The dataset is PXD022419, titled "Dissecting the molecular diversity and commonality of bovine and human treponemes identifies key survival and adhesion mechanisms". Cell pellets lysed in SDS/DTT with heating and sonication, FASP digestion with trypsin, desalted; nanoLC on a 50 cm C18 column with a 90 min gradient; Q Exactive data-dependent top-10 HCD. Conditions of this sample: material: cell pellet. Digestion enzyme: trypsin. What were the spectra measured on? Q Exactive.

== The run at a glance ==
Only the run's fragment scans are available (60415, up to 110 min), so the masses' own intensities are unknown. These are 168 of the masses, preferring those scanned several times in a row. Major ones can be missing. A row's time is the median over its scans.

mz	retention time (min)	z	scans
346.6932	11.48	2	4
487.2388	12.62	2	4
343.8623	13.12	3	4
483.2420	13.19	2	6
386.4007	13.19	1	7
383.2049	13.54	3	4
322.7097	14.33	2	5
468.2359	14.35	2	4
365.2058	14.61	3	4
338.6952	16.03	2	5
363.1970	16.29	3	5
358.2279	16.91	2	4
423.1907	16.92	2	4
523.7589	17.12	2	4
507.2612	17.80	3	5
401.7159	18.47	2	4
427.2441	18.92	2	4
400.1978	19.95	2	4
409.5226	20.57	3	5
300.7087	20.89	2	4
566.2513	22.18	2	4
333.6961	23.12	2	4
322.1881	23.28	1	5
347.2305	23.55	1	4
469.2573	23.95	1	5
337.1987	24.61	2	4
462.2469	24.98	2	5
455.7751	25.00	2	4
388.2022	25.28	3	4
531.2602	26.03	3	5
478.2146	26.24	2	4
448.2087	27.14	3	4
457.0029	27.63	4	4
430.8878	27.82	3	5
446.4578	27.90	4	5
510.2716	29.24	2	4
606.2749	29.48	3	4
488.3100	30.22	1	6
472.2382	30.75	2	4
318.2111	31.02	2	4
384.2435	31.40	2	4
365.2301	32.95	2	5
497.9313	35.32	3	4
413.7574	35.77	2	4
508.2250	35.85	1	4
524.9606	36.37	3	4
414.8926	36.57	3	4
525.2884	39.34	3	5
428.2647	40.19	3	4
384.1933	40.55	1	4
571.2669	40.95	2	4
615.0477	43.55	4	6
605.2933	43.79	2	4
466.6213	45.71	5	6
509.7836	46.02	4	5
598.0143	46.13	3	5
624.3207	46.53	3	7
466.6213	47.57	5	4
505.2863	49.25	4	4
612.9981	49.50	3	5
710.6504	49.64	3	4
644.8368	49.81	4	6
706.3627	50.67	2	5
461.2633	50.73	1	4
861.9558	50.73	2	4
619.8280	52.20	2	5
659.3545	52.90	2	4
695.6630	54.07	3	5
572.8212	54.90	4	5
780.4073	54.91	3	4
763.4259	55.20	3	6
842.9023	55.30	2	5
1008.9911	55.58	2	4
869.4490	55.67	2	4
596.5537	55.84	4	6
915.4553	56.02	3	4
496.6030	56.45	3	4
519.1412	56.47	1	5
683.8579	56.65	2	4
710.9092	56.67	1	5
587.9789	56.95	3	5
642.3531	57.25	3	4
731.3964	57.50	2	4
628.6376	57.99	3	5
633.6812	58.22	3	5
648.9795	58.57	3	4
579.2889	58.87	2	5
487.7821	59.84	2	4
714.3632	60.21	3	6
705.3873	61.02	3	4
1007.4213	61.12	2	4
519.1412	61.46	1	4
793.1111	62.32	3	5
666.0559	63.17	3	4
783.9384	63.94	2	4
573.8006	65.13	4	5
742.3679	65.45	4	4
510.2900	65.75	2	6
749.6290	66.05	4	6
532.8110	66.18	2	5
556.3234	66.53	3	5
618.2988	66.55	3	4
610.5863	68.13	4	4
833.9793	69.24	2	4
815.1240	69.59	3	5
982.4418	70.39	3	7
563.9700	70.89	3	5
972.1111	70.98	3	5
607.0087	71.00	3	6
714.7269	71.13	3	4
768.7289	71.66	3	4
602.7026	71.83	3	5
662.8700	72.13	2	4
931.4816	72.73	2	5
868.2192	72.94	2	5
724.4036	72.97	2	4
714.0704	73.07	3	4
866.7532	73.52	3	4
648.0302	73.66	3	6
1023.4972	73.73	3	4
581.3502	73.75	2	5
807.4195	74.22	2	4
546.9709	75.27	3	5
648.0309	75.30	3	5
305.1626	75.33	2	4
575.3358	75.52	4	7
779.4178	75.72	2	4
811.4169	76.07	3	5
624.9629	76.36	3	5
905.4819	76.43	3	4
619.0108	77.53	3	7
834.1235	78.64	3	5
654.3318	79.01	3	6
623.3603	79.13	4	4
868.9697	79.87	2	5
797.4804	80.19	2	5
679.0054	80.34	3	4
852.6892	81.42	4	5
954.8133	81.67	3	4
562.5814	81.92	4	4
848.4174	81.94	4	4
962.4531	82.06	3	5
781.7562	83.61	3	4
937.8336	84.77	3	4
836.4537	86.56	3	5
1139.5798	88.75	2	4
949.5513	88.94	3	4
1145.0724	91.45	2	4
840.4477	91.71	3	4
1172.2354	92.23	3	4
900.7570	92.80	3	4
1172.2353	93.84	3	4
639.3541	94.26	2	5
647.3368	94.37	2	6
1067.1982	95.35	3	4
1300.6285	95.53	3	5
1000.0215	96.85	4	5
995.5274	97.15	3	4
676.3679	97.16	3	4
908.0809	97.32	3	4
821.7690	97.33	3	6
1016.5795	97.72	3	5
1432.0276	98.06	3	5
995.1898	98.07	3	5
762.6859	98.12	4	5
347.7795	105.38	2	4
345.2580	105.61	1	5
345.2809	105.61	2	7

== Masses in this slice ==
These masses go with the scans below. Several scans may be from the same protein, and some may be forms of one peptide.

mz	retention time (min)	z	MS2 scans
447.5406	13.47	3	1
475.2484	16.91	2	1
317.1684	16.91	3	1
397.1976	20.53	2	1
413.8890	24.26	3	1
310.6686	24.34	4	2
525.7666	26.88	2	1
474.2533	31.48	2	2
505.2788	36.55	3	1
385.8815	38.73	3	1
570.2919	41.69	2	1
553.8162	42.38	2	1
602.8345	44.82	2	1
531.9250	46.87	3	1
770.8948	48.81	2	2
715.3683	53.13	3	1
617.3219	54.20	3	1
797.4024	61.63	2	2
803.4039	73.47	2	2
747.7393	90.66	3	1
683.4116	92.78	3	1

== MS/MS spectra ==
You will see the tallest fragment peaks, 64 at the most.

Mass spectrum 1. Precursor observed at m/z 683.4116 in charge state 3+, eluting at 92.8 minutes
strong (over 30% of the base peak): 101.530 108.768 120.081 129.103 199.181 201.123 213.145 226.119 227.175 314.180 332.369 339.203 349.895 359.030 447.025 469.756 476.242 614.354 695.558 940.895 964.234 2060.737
Rank 1: unidentified

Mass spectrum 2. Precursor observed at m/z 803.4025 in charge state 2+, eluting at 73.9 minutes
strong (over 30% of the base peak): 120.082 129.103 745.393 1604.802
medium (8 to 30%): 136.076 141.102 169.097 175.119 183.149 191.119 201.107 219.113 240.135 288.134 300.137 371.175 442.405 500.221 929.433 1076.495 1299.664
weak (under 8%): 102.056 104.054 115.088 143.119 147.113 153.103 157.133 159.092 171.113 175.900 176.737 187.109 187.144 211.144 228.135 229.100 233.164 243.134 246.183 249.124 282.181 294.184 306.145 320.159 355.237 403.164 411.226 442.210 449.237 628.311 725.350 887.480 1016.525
Rank 1: AFTPLFGFEFGSTGK, probable
Labelled peaks: 102.06 [imm(E)], 120.08 [imm(F)], 129.10 [y1-18], 147.11 [y1], 187.11 [y2-17], 191.12 [a2], 219.11 [b2], 320.16 [b3], 449.24 [y5], 725.35 [y7], 929.43 [y9], 1076.50 [y10]

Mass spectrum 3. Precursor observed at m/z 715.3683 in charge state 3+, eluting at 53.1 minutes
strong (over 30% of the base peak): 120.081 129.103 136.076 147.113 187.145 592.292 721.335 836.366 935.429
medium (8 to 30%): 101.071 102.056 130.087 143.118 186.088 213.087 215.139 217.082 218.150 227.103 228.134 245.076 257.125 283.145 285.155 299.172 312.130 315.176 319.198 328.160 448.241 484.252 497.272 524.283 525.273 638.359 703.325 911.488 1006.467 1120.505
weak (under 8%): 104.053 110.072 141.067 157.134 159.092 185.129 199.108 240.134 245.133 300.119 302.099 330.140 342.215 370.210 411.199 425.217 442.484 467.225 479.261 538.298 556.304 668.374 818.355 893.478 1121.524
Rank 1: VGGNTILAGGALNAVDEGSETAK, secure
Labelled peaks: 102.06 [imm(E)], 129.10 [a2], 130.09 [y1-17], 147.11 [y1], 157.13 [int(LA-28)], 185.13 [int(LA)], 186.09 [int(NA)], 187.15 [int(TI-28)], 215.14 [int(TI)], 217.08 [int(SE)], 218.15 [y2], 228.13 [int(LN)], 245.08 [int(DE)], 257.13 [int(AGGA)], 285.16 [int(NAV)], 299.17 [int(ALN)], 302.10 [int(DEG)], 319.20 [y3], 328.16 [b4], 330.14 [int(GGNT)], 370.21 [int(ALNA)], 411.20 [b5-18], 448.24 [y4], 524.28 [b6-18], 525.27 [b6-17], 592.29 [y6], 638.36 [b7-17], 703.33 [y7-18], 721.34 [y7], 818.36 [y8-18], 836.37 [y8], 893.48 [b11-18], 911.49 [b11], 935.43 [y9], 1006.47 [y10], 1120.51 [y11]

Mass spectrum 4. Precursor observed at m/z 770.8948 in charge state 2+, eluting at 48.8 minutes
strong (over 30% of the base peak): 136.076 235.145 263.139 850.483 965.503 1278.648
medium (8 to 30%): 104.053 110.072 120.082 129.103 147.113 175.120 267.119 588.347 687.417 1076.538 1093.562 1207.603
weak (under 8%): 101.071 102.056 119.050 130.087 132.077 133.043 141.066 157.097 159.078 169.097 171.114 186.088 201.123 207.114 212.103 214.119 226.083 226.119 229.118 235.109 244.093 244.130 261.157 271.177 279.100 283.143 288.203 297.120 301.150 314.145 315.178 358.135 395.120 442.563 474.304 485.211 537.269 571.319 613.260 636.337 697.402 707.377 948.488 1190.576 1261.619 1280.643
Rank 1: VYANQDYVNSVLR, secure
Labelled peaks: 101.07 [imm(Q)], 136.08 [imm(Y)], 175.12 [y1], 186.09 [int(AN)], 207.11 [int(YA-28)], 214.12 [int(VN)], 235.11 [int(YA)], 235.15 [a2], 244.09 [int(QD)], 263.14 [b2], 271.18 [y2-17], 279.10 [int(DY)], 283.14 [int(VNS-18)], 288.20 [y2], 301.15 [int(VNS)], 314.15 [int(ANQ)], 358.14 [int(NQD)], 474.30 [y4], 571.32 [y5-17], 588.35 [y5], 687.42 [y6], 850.48 [y7], 948.49 [y8-17], 965.50 [y8], 1076.54 [y9-17], 1093.56 [y9], 1190.58 [y10-17], 1207.60 [y10], 1261.62 [y11-17], 1278.65 [y11]

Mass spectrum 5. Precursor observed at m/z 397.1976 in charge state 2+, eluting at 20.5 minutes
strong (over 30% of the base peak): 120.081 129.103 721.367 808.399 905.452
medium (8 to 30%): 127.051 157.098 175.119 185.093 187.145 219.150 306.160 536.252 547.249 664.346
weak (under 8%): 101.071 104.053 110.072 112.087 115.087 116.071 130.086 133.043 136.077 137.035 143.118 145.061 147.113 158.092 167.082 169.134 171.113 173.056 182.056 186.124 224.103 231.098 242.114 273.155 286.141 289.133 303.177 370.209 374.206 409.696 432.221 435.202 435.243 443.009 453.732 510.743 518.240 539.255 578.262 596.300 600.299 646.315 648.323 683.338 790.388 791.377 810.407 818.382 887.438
Rank 1: FVDEGAR, secure
Labelled peaks: 112.09 [imm(R-17)], 120.08 [imm(F)], 158.09 [y1-17], 175.12 [y1], 219.15 [a2], 303.18 [y3], 432.22 [y4], 547.25 [y5], 646.32 [y6]
Likely also present: IGDPSGKTEMR [z=3] - 171.11 [b2], 286.14 [b3], 306.16 [y2], 435.20 [y3], 536.25 [y4], 664.35 [y5], 721.37 [y6], 808.40 [y7], 905.45 [y8]

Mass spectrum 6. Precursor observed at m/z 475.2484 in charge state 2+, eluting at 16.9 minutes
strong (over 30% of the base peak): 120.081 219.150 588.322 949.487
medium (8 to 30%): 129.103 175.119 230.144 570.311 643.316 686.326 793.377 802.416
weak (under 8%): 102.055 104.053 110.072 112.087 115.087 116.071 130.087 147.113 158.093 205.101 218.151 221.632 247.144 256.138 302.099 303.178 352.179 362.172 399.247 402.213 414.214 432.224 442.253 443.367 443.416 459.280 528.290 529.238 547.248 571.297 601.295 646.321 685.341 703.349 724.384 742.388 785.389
Relative to scan 5, this peptide measures about 156.10 Da heavier. Shared peaks include that scan's y1. Shifted by that mass: that scan's y3 to 459.28 (y4 here), y4 to 588.32 (y5 here), y5 to 703.35 (y6 here), y6 to 802.42 (y7 here).
Rank 1: FVDEGARR, secure
Labelled peaks: 102.06 [imm(E)], 112.09 [imm(R-17)], 120.08 [imm(F)], 158.09 [y1-17], 175.12 [y1], 219.15 [a2], 221.63 [y4-17^2], 230.14 [y4^2], 247.14 [b2], 302.10 [int(DEG)], 352.18 [y6^2], 362.17 [b3], 414.21 [int(EGAR)], 442.25 [y4-17], 459.28 [y4], 570.31 [y5-18], 571.30 [y5-17], 588.32 [y5], 685.34 [y6-18], 686.33 [y6-17], 703.35 [y6], 785.39 [y7-17], 802.42 [y7], 949.49 [precursor]

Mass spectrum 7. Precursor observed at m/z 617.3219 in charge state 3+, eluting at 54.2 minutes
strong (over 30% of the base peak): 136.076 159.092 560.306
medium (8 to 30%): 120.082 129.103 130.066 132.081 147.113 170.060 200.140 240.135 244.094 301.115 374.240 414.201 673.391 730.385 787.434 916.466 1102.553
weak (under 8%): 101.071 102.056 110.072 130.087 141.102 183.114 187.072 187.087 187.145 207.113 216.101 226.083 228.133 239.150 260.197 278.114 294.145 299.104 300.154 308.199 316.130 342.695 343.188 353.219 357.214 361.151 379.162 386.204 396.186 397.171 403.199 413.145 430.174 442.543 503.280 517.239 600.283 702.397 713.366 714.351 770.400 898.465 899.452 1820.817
Rank 1: QKYNTLWENLGENIK, secure
Labelled peaks: 101.07 [a1], 102.06 [imm(E)], 129.10 [y1-18], 130.09 [y1-17], 136.08 [imm(Y)], 147.11 [y1], 159.09 [imm(W)], 187.07 [int(GE)], 200.14 [int(NL-28)], 226.08 [int(EN-18)], 228.13 [int(NL)], 239.15 [b2-18], 240.14 [b2-17], 244.09 [int(EN)], 260.20 [y2], 278.11 [int(YN)], 300.15 [int(LGE)], 301.12 [int(GEN)], 316.13 [int(WE)], 357.21 [y3-17], 361.15 [int(YNT-18)], 374.24 [y3], 379.16 [int(YNT)], 403.20 [b3-17], 414.20 [int(ENLG)], 430.17 [int(WEN)], 503.28 [y4], 517.24 [b4-17], 560.31 [y5], 673.39 [y6], 730.39 [b6-18], 770.40 [y7-17], 787.43 [y7], 898.47 [y8-18], 899.45 [y8-17], 916.47 [y8], 1102.55 [y9]

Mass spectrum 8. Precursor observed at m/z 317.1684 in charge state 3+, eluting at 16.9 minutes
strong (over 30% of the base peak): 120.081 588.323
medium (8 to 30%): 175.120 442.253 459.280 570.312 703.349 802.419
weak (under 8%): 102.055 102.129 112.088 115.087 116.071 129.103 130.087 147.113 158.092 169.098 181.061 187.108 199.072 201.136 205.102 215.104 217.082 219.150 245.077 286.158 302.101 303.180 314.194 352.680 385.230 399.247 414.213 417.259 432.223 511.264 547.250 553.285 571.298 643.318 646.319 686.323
The same neutral mass as scan 6, at another charge and at about the same time. Recurring here: that scan's y1, y4, y5, y6 and y7.
Rank 1: FVDEGARR, secure
Labelled peaks: 102.06 [imm(E)], 112.09 [imm(R-17)], 120.08 [imm(F)], 158.09 [y1-17], 175.12 [y1], 187.11 [int(VD-28)], 215.10 [int(VD)], 217.08 [int(DE-28)], 219.15 [a2], 245.08 [int(DE)], 302.10 [int(DEG)], 314.19 [y2-17], 385.23 [y3-17], 414.21 [int(EGAR)], 442.25 [y4-17], 459.28 [y4], 570.31 [y5-18], 571.30 [y5-17], 588.32 [y5], 686.32 [y6-17], 703.35 [y6], 802.42 [y7]

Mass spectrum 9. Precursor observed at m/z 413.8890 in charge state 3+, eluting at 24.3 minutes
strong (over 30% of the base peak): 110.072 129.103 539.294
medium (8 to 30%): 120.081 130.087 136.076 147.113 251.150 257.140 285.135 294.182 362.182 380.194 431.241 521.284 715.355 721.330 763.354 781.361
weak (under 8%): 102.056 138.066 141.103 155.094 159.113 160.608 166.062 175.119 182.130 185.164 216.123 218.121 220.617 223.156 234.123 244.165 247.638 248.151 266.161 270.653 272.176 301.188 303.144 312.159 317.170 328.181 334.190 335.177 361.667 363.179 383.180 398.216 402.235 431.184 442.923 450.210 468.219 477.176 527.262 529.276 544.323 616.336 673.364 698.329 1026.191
Rank 1: HKDSVELHFK, secure
Labelled peaks: 102.06 [imm(E)], 110.07 [imm(H)], 120.08 [imm(F)], 129.10 [y1-18], 130.09 [y1-17], 147.11 [y1], 216.12 [y3^2], 248.15 [b2-18], 266.16 [b2], 294.18 [y2], 328.18 [y5-18^2], 362.18 [int(ELH-18)], 363.18 [b3-18], 380.19 [int(ELH)], 398.22 [int(LHF)], 431.24 [y3], 450.21 [b4-18], 468.22 [b4], 527.26 [int(ELHF)], 544.32 [y4], 673.36 [y5]

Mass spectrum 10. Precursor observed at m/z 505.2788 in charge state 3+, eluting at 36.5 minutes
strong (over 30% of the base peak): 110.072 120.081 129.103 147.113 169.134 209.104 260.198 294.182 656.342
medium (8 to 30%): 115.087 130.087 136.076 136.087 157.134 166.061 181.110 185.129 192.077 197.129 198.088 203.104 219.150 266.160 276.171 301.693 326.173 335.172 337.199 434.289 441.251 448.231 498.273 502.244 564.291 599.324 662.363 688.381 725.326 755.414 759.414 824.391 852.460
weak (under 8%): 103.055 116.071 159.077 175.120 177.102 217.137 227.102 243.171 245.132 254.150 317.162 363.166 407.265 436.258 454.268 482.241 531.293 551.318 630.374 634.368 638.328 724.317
Rank 1: AHKPVEPVGTGFFK, secure
Labelled peaks: 110.07 [imm(H)], 120.08 [imm(F)], 129.10 [y1-18], 130.09 [y1-17], 147.11 [y1], 159.08 [int(GT)], 169.13 [int(PV-28)], 181.11 [a2], 197.13 [int(PV)], 209.10 [b2], 227.10 [int(EP)], 254.15 [int(PVG)], 266.16 [int(HK)], 276.17 [y2-18], 294.18 [y2], 326.17 [int(PVE)], 337.20 [b3], 363.17 [int(GTGF)], 441.25 [y3], 454.27 [int(KPVE)], 498.27 [y4], 599.32 [y5], 634.37 [a6], 638.33 [y6-18], 656.34 [y6], 662.36 [b6], 755.41 [y7], 759.41 [b7], 852.46 [y8]

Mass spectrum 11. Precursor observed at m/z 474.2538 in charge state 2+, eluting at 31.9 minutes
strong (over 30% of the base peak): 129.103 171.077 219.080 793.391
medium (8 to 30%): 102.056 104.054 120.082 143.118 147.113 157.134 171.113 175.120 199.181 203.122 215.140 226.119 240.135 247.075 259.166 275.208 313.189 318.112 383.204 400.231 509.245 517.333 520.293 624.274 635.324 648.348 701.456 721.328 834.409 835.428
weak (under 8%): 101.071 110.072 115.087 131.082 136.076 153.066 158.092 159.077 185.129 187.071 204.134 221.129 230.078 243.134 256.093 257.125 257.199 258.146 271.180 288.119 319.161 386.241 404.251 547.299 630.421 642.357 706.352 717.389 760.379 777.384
Rank 1: LGETFPQR, secure
Labelled peaks: 101.07 [imm(Q)], 102.06 [imm(E)], 120.08 [imm(F)], 143.12 [a2], 158.09 [y1-17], 171.11 [b2], 175.12 [y1], 383.20 [y3-17], 400.23 [y3], 547.30 [y4], 648.35 [y5], 777.38 [y6], 834.41 [y7]

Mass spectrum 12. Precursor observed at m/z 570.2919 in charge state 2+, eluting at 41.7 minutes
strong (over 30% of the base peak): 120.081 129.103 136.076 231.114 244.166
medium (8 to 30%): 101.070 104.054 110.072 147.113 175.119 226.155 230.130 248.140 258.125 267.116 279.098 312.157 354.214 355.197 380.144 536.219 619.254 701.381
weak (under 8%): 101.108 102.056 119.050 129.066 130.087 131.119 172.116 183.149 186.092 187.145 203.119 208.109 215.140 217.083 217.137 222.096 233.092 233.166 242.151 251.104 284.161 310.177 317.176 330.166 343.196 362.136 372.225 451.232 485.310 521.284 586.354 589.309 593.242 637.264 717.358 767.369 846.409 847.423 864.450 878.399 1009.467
Rank 1: QFYDTLQPK, secure
Labelled peaks: 101.07 [a1], 101.11 [imm(K)], 120.08 [imm(F)], 129.10 [y1-18], 130.09 [y1-17], 136.08 [imm(Y)], 147.11 [y1], 187.15 [int(TL-28)], 215.14 [int(TL)], 217.08 [int(DT)], 226.16 [y2-18], 242.15 [int(LQ)], 244.17 [y2], 248.14 [a2], 251.10 [int(YD-28)], 258.13 [b2-18], 279.10 [int(YD)], 312.16 [int(DTL-18)], 330.17 [int(DTL)], 343.20 [int(TLQ)], 354.21 [y3-18], 355.20 [y3-17], 362.14 [int(YDT-18)], 372.23 [y3], 380.14 [int(YDT)], 485.31 [y4], 536.22 [b4-18], 586.35 [y5], 637.26 [b5-18], 701.38 [y6], 847.42 [y7-17], 864.45 [y7], 878.40 [b7-18]

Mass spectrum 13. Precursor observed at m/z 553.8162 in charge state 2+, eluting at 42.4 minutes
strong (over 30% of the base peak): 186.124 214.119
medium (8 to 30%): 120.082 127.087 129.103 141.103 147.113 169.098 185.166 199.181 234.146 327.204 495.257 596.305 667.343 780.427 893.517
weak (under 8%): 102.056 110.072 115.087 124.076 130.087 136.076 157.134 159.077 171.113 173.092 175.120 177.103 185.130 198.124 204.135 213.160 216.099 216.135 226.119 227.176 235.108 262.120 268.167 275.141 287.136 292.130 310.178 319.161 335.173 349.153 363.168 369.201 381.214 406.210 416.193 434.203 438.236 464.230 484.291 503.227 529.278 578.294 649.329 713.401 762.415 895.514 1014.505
Rank 1: NVIIATGGFSK, secure
Labelled peaks: 120.08 [imm(F)], 129.10 [y1-18], 130.09 [y1-17], 147.11 [y1], 157.13 [int(IA-28)], 159.08 [int(TG)], 173.09 [int(AT)], 185.13 [int(IA)], 185.17 [int(VI-28)], 186.12 [a2], 199.18 [int(II-28)], 213.16 [int(VI)], 214.12 [b2], 216.10 [int(TGG)], 216.14 [y2-18], 227.18 [int(II)], 234.15 [y2], 235.11 [int(FS)], 262.12 [int(GGF)], 287.14 [int(ATGG)], 292.13 [int(GFS)], 310.18 [b3-17], 327.20 [b3], 349.15 [int(GGFS)], 363.17 [int(TGGF)], 381.21 [y3], 438.24 [y4], 495.26 [y5], 578.29 [y6-18], 596.31 [y6], 649.33 [y7-18], 667.34 [y7], 762.42 [y8-18], 780.43 [y8], 893.52 [y9]

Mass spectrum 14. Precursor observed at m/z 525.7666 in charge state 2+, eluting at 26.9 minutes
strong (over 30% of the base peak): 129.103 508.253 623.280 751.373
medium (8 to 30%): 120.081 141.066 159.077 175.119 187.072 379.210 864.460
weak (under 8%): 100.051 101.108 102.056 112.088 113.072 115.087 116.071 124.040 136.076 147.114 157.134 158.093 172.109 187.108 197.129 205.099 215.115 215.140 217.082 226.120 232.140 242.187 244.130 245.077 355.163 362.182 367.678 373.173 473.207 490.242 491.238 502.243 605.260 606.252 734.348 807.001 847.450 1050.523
Rank 1: GEIKDEFGR, secure
Labelled peaks: 101.11 [imm(K)], 102.06 [imm(E)], 112.09 [imm(R-17)], 120.08 [imm(F)], 158.09 [y1-17], 159.08 [a2], 175.12 [y1], 187.07 [b2], 205.10 [int(FG)], 215.12 [y2-17], 217.08 [int(DE-28)], 232.14 [y2], 242.19 [int(IK)], 244.13 [int(KD)], 245.08 [int(DE)], 355.16 [int(KDE-18)], 362.18 [y3-17], 367.68 [y6-17^2], 373.17 [int(KDE)], 379.21 [y3], 490.24 [y4-18], 508.25 [y4], 606.25 [y5-17], 623.28 [y5], 734.35 [y6-17], 751.37 [y6], 864.46 [y7], 1050.52 [precursor]

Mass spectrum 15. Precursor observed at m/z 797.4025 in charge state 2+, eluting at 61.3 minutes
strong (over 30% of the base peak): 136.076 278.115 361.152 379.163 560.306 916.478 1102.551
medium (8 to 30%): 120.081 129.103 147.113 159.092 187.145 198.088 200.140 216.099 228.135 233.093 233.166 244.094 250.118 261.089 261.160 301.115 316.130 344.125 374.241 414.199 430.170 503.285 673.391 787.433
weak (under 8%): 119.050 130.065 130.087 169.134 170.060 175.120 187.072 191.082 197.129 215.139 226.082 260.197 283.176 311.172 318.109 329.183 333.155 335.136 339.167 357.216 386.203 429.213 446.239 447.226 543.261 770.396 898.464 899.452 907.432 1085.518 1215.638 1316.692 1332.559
Relative to scan 7, the neutral mass is about 256.15 Da lighter. Recurring here: scan 7's y2, y3, y4, y5, y6, y7, y8 and y9.
Rank 1: YNTLWENLGENIK, secure
Labelled peaks: 129.10 [y1-18], 130.09 [y1-17], 136.08 [imm(Y)], 147.11 [y1], 159.09 [imm(W)], 187.07 [int(GE)], 187.15 [int(TL-28)], 197.13 [int(TL-18)], 198.09 [int(NT-18)], 200.14 [int(NL-28)], 215.14 [int(TL)], 216.10 [int(NT)], 226.08 [int(EN-18)], 228.14 [int(NL)], 244.09 [int(EN)], 250.12 [a2], 260.20 [y2], 261.09 [b2-17], 278.12 [b2], 301.12 [int(GEN)], 311.17 [int(NTL-18)], 316.13 [int(WE)], 329.18 [int(NTL)], 357.22 [y3-17], 361.15 [b3-18], 374.24 [y3], 379.16 [b3], 414.20 [int(ENLG)], 429.21 [int(LWE)], 430.17 [int(WEN)], 503.29 [y4], 543.26 [int(LWEN)], 560.31 [y5], 673.39 [y6], 787.43 [y7], 898.46 [y8-18], 899.45 [y8-17], 916.48 [y8], 1102.55 [y9], 1215.64 [y10], 1316.69 [y11]

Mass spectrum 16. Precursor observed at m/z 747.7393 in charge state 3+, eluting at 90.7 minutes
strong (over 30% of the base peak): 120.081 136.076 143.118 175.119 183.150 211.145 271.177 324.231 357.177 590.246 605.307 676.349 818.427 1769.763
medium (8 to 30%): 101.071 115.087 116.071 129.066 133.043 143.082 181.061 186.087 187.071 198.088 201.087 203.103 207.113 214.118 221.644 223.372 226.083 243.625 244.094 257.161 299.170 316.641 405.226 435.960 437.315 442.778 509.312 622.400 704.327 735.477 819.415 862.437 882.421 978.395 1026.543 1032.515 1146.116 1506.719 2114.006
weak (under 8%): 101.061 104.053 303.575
Rank 1: AGGIPLILPFTEDVAAAAEMVR, secure
Labelled peaks: 101.07 [a2], 104.05 [imm(M)], 120.08 [imm(F)], 129.07 [b2], 175.12 [y1], 186.09 [b3], 214.12 [int(AAA)], 257.16 [y2-17], 271.18 [a4], 299.17 [b4], 324.23 [int(IPL)], 357.18 [int(DVAA)], 405.23 [y3], 437.32 [int(IPLI)], 509.31 [b6], 590.25 [int(PFTED)], 605.31 [y5], 622.40 [b7], 676.35 [y6], 735.48 [b8], 818.43 [y8], 1032.52 [y10], 1506.72 [y14]

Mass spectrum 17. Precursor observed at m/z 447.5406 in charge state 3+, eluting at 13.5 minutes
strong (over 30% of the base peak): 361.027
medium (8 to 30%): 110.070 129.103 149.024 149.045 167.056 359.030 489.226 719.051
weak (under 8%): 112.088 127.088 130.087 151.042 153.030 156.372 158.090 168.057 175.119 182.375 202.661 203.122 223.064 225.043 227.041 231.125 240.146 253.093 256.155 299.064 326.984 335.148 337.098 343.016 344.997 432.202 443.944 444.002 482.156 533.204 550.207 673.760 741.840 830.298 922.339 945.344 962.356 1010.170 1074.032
Rank 1: IKHDQDDGPC(cam)R, secure
Labelled peaks: 110.07 [imm(H)], 112.09 [imm(R-17)], 158.09 [y1-17], 175.12 [y1], 335.15 [y2], 432.20 [y3], 489.23 [y4], 550.21 [y9^2], 830.30 [y7-17], 945.34 [y8-17], 962.36 [y8]

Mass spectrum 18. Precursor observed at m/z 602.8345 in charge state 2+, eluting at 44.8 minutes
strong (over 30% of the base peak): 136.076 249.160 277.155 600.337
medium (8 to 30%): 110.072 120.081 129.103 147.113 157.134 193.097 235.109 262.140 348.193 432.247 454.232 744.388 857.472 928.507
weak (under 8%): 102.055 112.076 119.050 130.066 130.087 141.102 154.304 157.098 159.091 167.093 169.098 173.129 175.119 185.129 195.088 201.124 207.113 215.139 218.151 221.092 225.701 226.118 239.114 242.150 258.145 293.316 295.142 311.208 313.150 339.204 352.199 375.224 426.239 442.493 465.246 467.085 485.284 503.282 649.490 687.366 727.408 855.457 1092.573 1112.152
Rank 1: IYAIGSPAGLDK, secure
Labelled peaks: 129.10 [y1-18], 130.09 [y1-17], 136.08 [imm(Y)], 141.10 [int(PA-28)], 147.11 [y1], 157.13 [int(AI-28)], 169.10 [int(PA)], 185.13 [int(AI)], 207.11 [int(YA-28)], 226.12 [int(PAG)], 235.11 [int(YA)], 242.15 [int(AIG)], 249.16 [a2], 258.15 [int(IGS)], 262.14 [y2], 277.16 [b2], 313.15 [int(GSPA)], 339.20 [int(PAGL)], 348.19 [b3], 375.22 [y3], 432.25 [y4], 454.23 [int(PAGLD)], 503.28 [y5], 600.34 [y6], 687.37 [y7], 744.39 [y8], 857.47 [y9], 928.51 [y10]

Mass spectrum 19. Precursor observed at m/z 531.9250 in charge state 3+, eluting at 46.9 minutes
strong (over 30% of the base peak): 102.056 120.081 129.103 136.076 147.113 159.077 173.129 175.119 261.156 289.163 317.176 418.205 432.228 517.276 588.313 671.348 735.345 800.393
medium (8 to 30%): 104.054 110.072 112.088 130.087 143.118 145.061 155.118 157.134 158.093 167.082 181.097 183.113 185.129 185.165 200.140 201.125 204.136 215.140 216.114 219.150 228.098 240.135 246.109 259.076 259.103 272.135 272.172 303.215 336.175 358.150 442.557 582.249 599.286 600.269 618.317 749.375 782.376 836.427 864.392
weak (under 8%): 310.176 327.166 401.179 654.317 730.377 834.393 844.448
Rank 1: TGSLSGNIEM(ox)AVENR, secure
Labelled peaks: 102.06 [imm(E)], 104.05 [imm(M)], 112.09 [imm(R-17)], 158.09 [y1-17], 159.08 [b2], 175.12 [y1], 228.10 [b3-18], 246.11 [b3], 259.10 [int(SGN)], 272.14 [y2-17], 289.16 [y2], 401.18 [y3-17], 418.21 [y3], 517.28 [y4], 588.31 [y5], 599.29 [b7-18], 600.27 [b7-17], 671.35 [y6-64], 730.38 [b8], 735.35 [y6], 800.39 [y7-64], 864.39 [y7]

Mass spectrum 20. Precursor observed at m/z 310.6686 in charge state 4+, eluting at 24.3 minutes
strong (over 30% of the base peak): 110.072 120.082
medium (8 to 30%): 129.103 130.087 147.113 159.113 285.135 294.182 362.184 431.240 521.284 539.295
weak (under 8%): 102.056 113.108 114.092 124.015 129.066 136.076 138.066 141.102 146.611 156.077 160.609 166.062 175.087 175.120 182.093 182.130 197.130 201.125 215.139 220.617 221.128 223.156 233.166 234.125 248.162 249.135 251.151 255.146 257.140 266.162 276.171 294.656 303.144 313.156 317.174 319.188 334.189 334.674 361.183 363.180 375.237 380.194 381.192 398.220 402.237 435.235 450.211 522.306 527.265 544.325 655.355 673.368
The same neutral mass as scan 9, at another charge and at about the same time. Recurring here: that scan's b2, y1, y2, y3, y4 and y5.
Rank 1: HKDSVELHFK, secure
Labelled peaks: 102.06 [imm(E)], 110.07 [imm(H)], 120.08 [imm(F)], 129.10 [y1-18], 130.09 [y1-17], 147.11 [y1], 182.09 [b3-18^2], 223.16 [int(LH-28)], 249.14 [b2-17], 251.15 [int(LH)], 257.14 [int(HF-28)], 266.16 [b2], 276.17 [y2-18], 285.14 [int(HF)], 294.18 [y2], 362.18 [int(ELH-18)], 363.18 [b3-18], 380.19 [int(ELH)], 381.19 [b3], 398.22 [int(LHF)], 431.24 [y3], 450.21 [b4-18], 527.27 [int(ELHF)], 544.33 [y4], 655.36 [y5-18], 673.37 [y5]

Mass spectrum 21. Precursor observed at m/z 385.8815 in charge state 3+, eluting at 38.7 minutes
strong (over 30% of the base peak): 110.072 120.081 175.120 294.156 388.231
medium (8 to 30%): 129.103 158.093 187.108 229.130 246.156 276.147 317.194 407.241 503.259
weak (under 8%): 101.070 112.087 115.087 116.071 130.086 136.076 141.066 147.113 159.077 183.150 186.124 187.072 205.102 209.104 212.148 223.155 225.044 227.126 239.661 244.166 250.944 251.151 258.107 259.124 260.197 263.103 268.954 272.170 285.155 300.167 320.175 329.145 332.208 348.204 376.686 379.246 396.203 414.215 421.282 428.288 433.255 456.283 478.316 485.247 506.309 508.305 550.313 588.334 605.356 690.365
Rank 1: GVHIVFDAAAR, secure
Labelled peaks: 110.07 [imm(H)], 112.09 [imm(R-17)], 120.08 [imm(F)], 129.10 [a2], 158.09 [y1-17], 159.08 [int(DA-28)], 175.12 [y1], 187.07 [int(DA)], 223.16 [int(HI-28)], 229.13 [y2-17], 246.16 [y2], 251.15 [int(HI)], 258.11 [int(DAA)], 263.10 [int(FD)], 276.15 [b3-18], 294.16 [b3], 300.17 [y3-17], 317.19 [y3], 329.15 [int(DAAA)], 379.25 [a4], 388.23 [y4], 407.24 [b4], 478.32 [a5], 485.25 [y5-18], 503.26 [y5], 506.31 [b5]

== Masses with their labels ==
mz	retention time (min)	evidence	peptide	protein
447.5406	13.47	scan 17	IKHDQDDGPC(cam)R	ntpR
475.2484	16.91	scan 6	FVDEGARR	Urocanate reductase (A0A0B7GRK1)
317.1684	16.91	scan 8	FVDEGARR	Urocanate reductase (A0A0B7GRK1)
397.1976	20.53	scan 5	FVDEGAR	Urocanate reductase (A0A0B7GRK1)
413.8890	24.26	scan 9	HKDSVELHFK	Urocanate reductase (A0A0B7GRK1)
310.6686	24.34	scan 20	HKDSVELHFK	Urocanate reductase (A0A0B7GRK1)
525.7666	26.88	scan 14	GEIKDEFGR	Urocanate reductase (A0A0B7GRK1)
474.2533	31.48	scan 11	LGETFPQR	ntpR
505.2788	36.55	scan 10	AHKPVEPVGTGFFK	Urocanate reductase (A0A0B7GRK1)
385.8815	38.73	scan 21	GVHIVFDAAAR	Prolyl oligopeptidase family serine peptidase (A0A0B7GV30)
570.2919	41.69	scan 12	QFYDTLQPK	Prolyl oligopeptidase family serine peptidase (A0A0B7GV30)
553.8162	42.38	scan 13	NVIIATGGFSK	Urocanate reductase (A0A0B7GRK1)
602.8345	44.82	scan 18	IYAIGSPAGLDK	Serine protease (A0A0B7GV00)
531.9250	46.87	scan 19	TGSLSGNIEM(ox)AVENR	Urocanate reductase (A0A0B7GRK1)
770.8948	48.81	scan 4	VYANQDYVNSVLR	ntpR
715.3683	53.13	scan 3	VGGNTILAGGALNAVDEGSETAK	Urocanate reductase (A0A0B7GRK1)
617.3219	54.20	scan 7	QKYNTLWENLGENIK	Urocanate reductase (A0A0B7GRK1)
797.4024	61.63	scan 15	YNTLWENLGENIK	Urocanate reductase (A0A0B7GRK1)
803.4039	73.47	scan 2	AFTPLFGFEFGSTGK	Serine protease (A0A0B7GV00)
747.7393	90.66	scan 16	AGGIPLILPFTEDVAAAAEMVR	ntpR
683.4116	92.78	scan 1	no label	-

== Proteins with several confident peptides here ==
- Scans 2 and 18: 2 peptides of Serine protease (FUT82_03825, A0A0B7GV00, Treponema phagedenis). These scans cover residues 274-285 and 484-498 of its 568 residues.
- Scans 3, 5, 6, 7, 8, 9, 10, 13, 14, 15, 19 and 20: 10 peptides of Urocanate reductase (FUT82_04145, A0A0B7GRK1, Treponema phagedenis). These scans cover residues 175-197, 199-208, 259-272, 321-331, 337-351, 389-403, 413-420 and 499-507 of its 593 residues.
- Scans 4, 11, 16 and 17: 4 peptides of gamma-glutamyl-gamma-aminobutyrate hydrolase (ntpR, A0A0B7H0V9, Treponema phagedenis). These scans cover residues 66-100, 126-133 and 181-191 of its 283 residues.
- Scans 12 and 21: 2 peptides of Prolyl oligopeptidase family serine peptidase (FUT82_14215, A0A0B7GV30, Treponema phagedenis). These scans cover residues 169-179 and 213-221 of its 260 residues.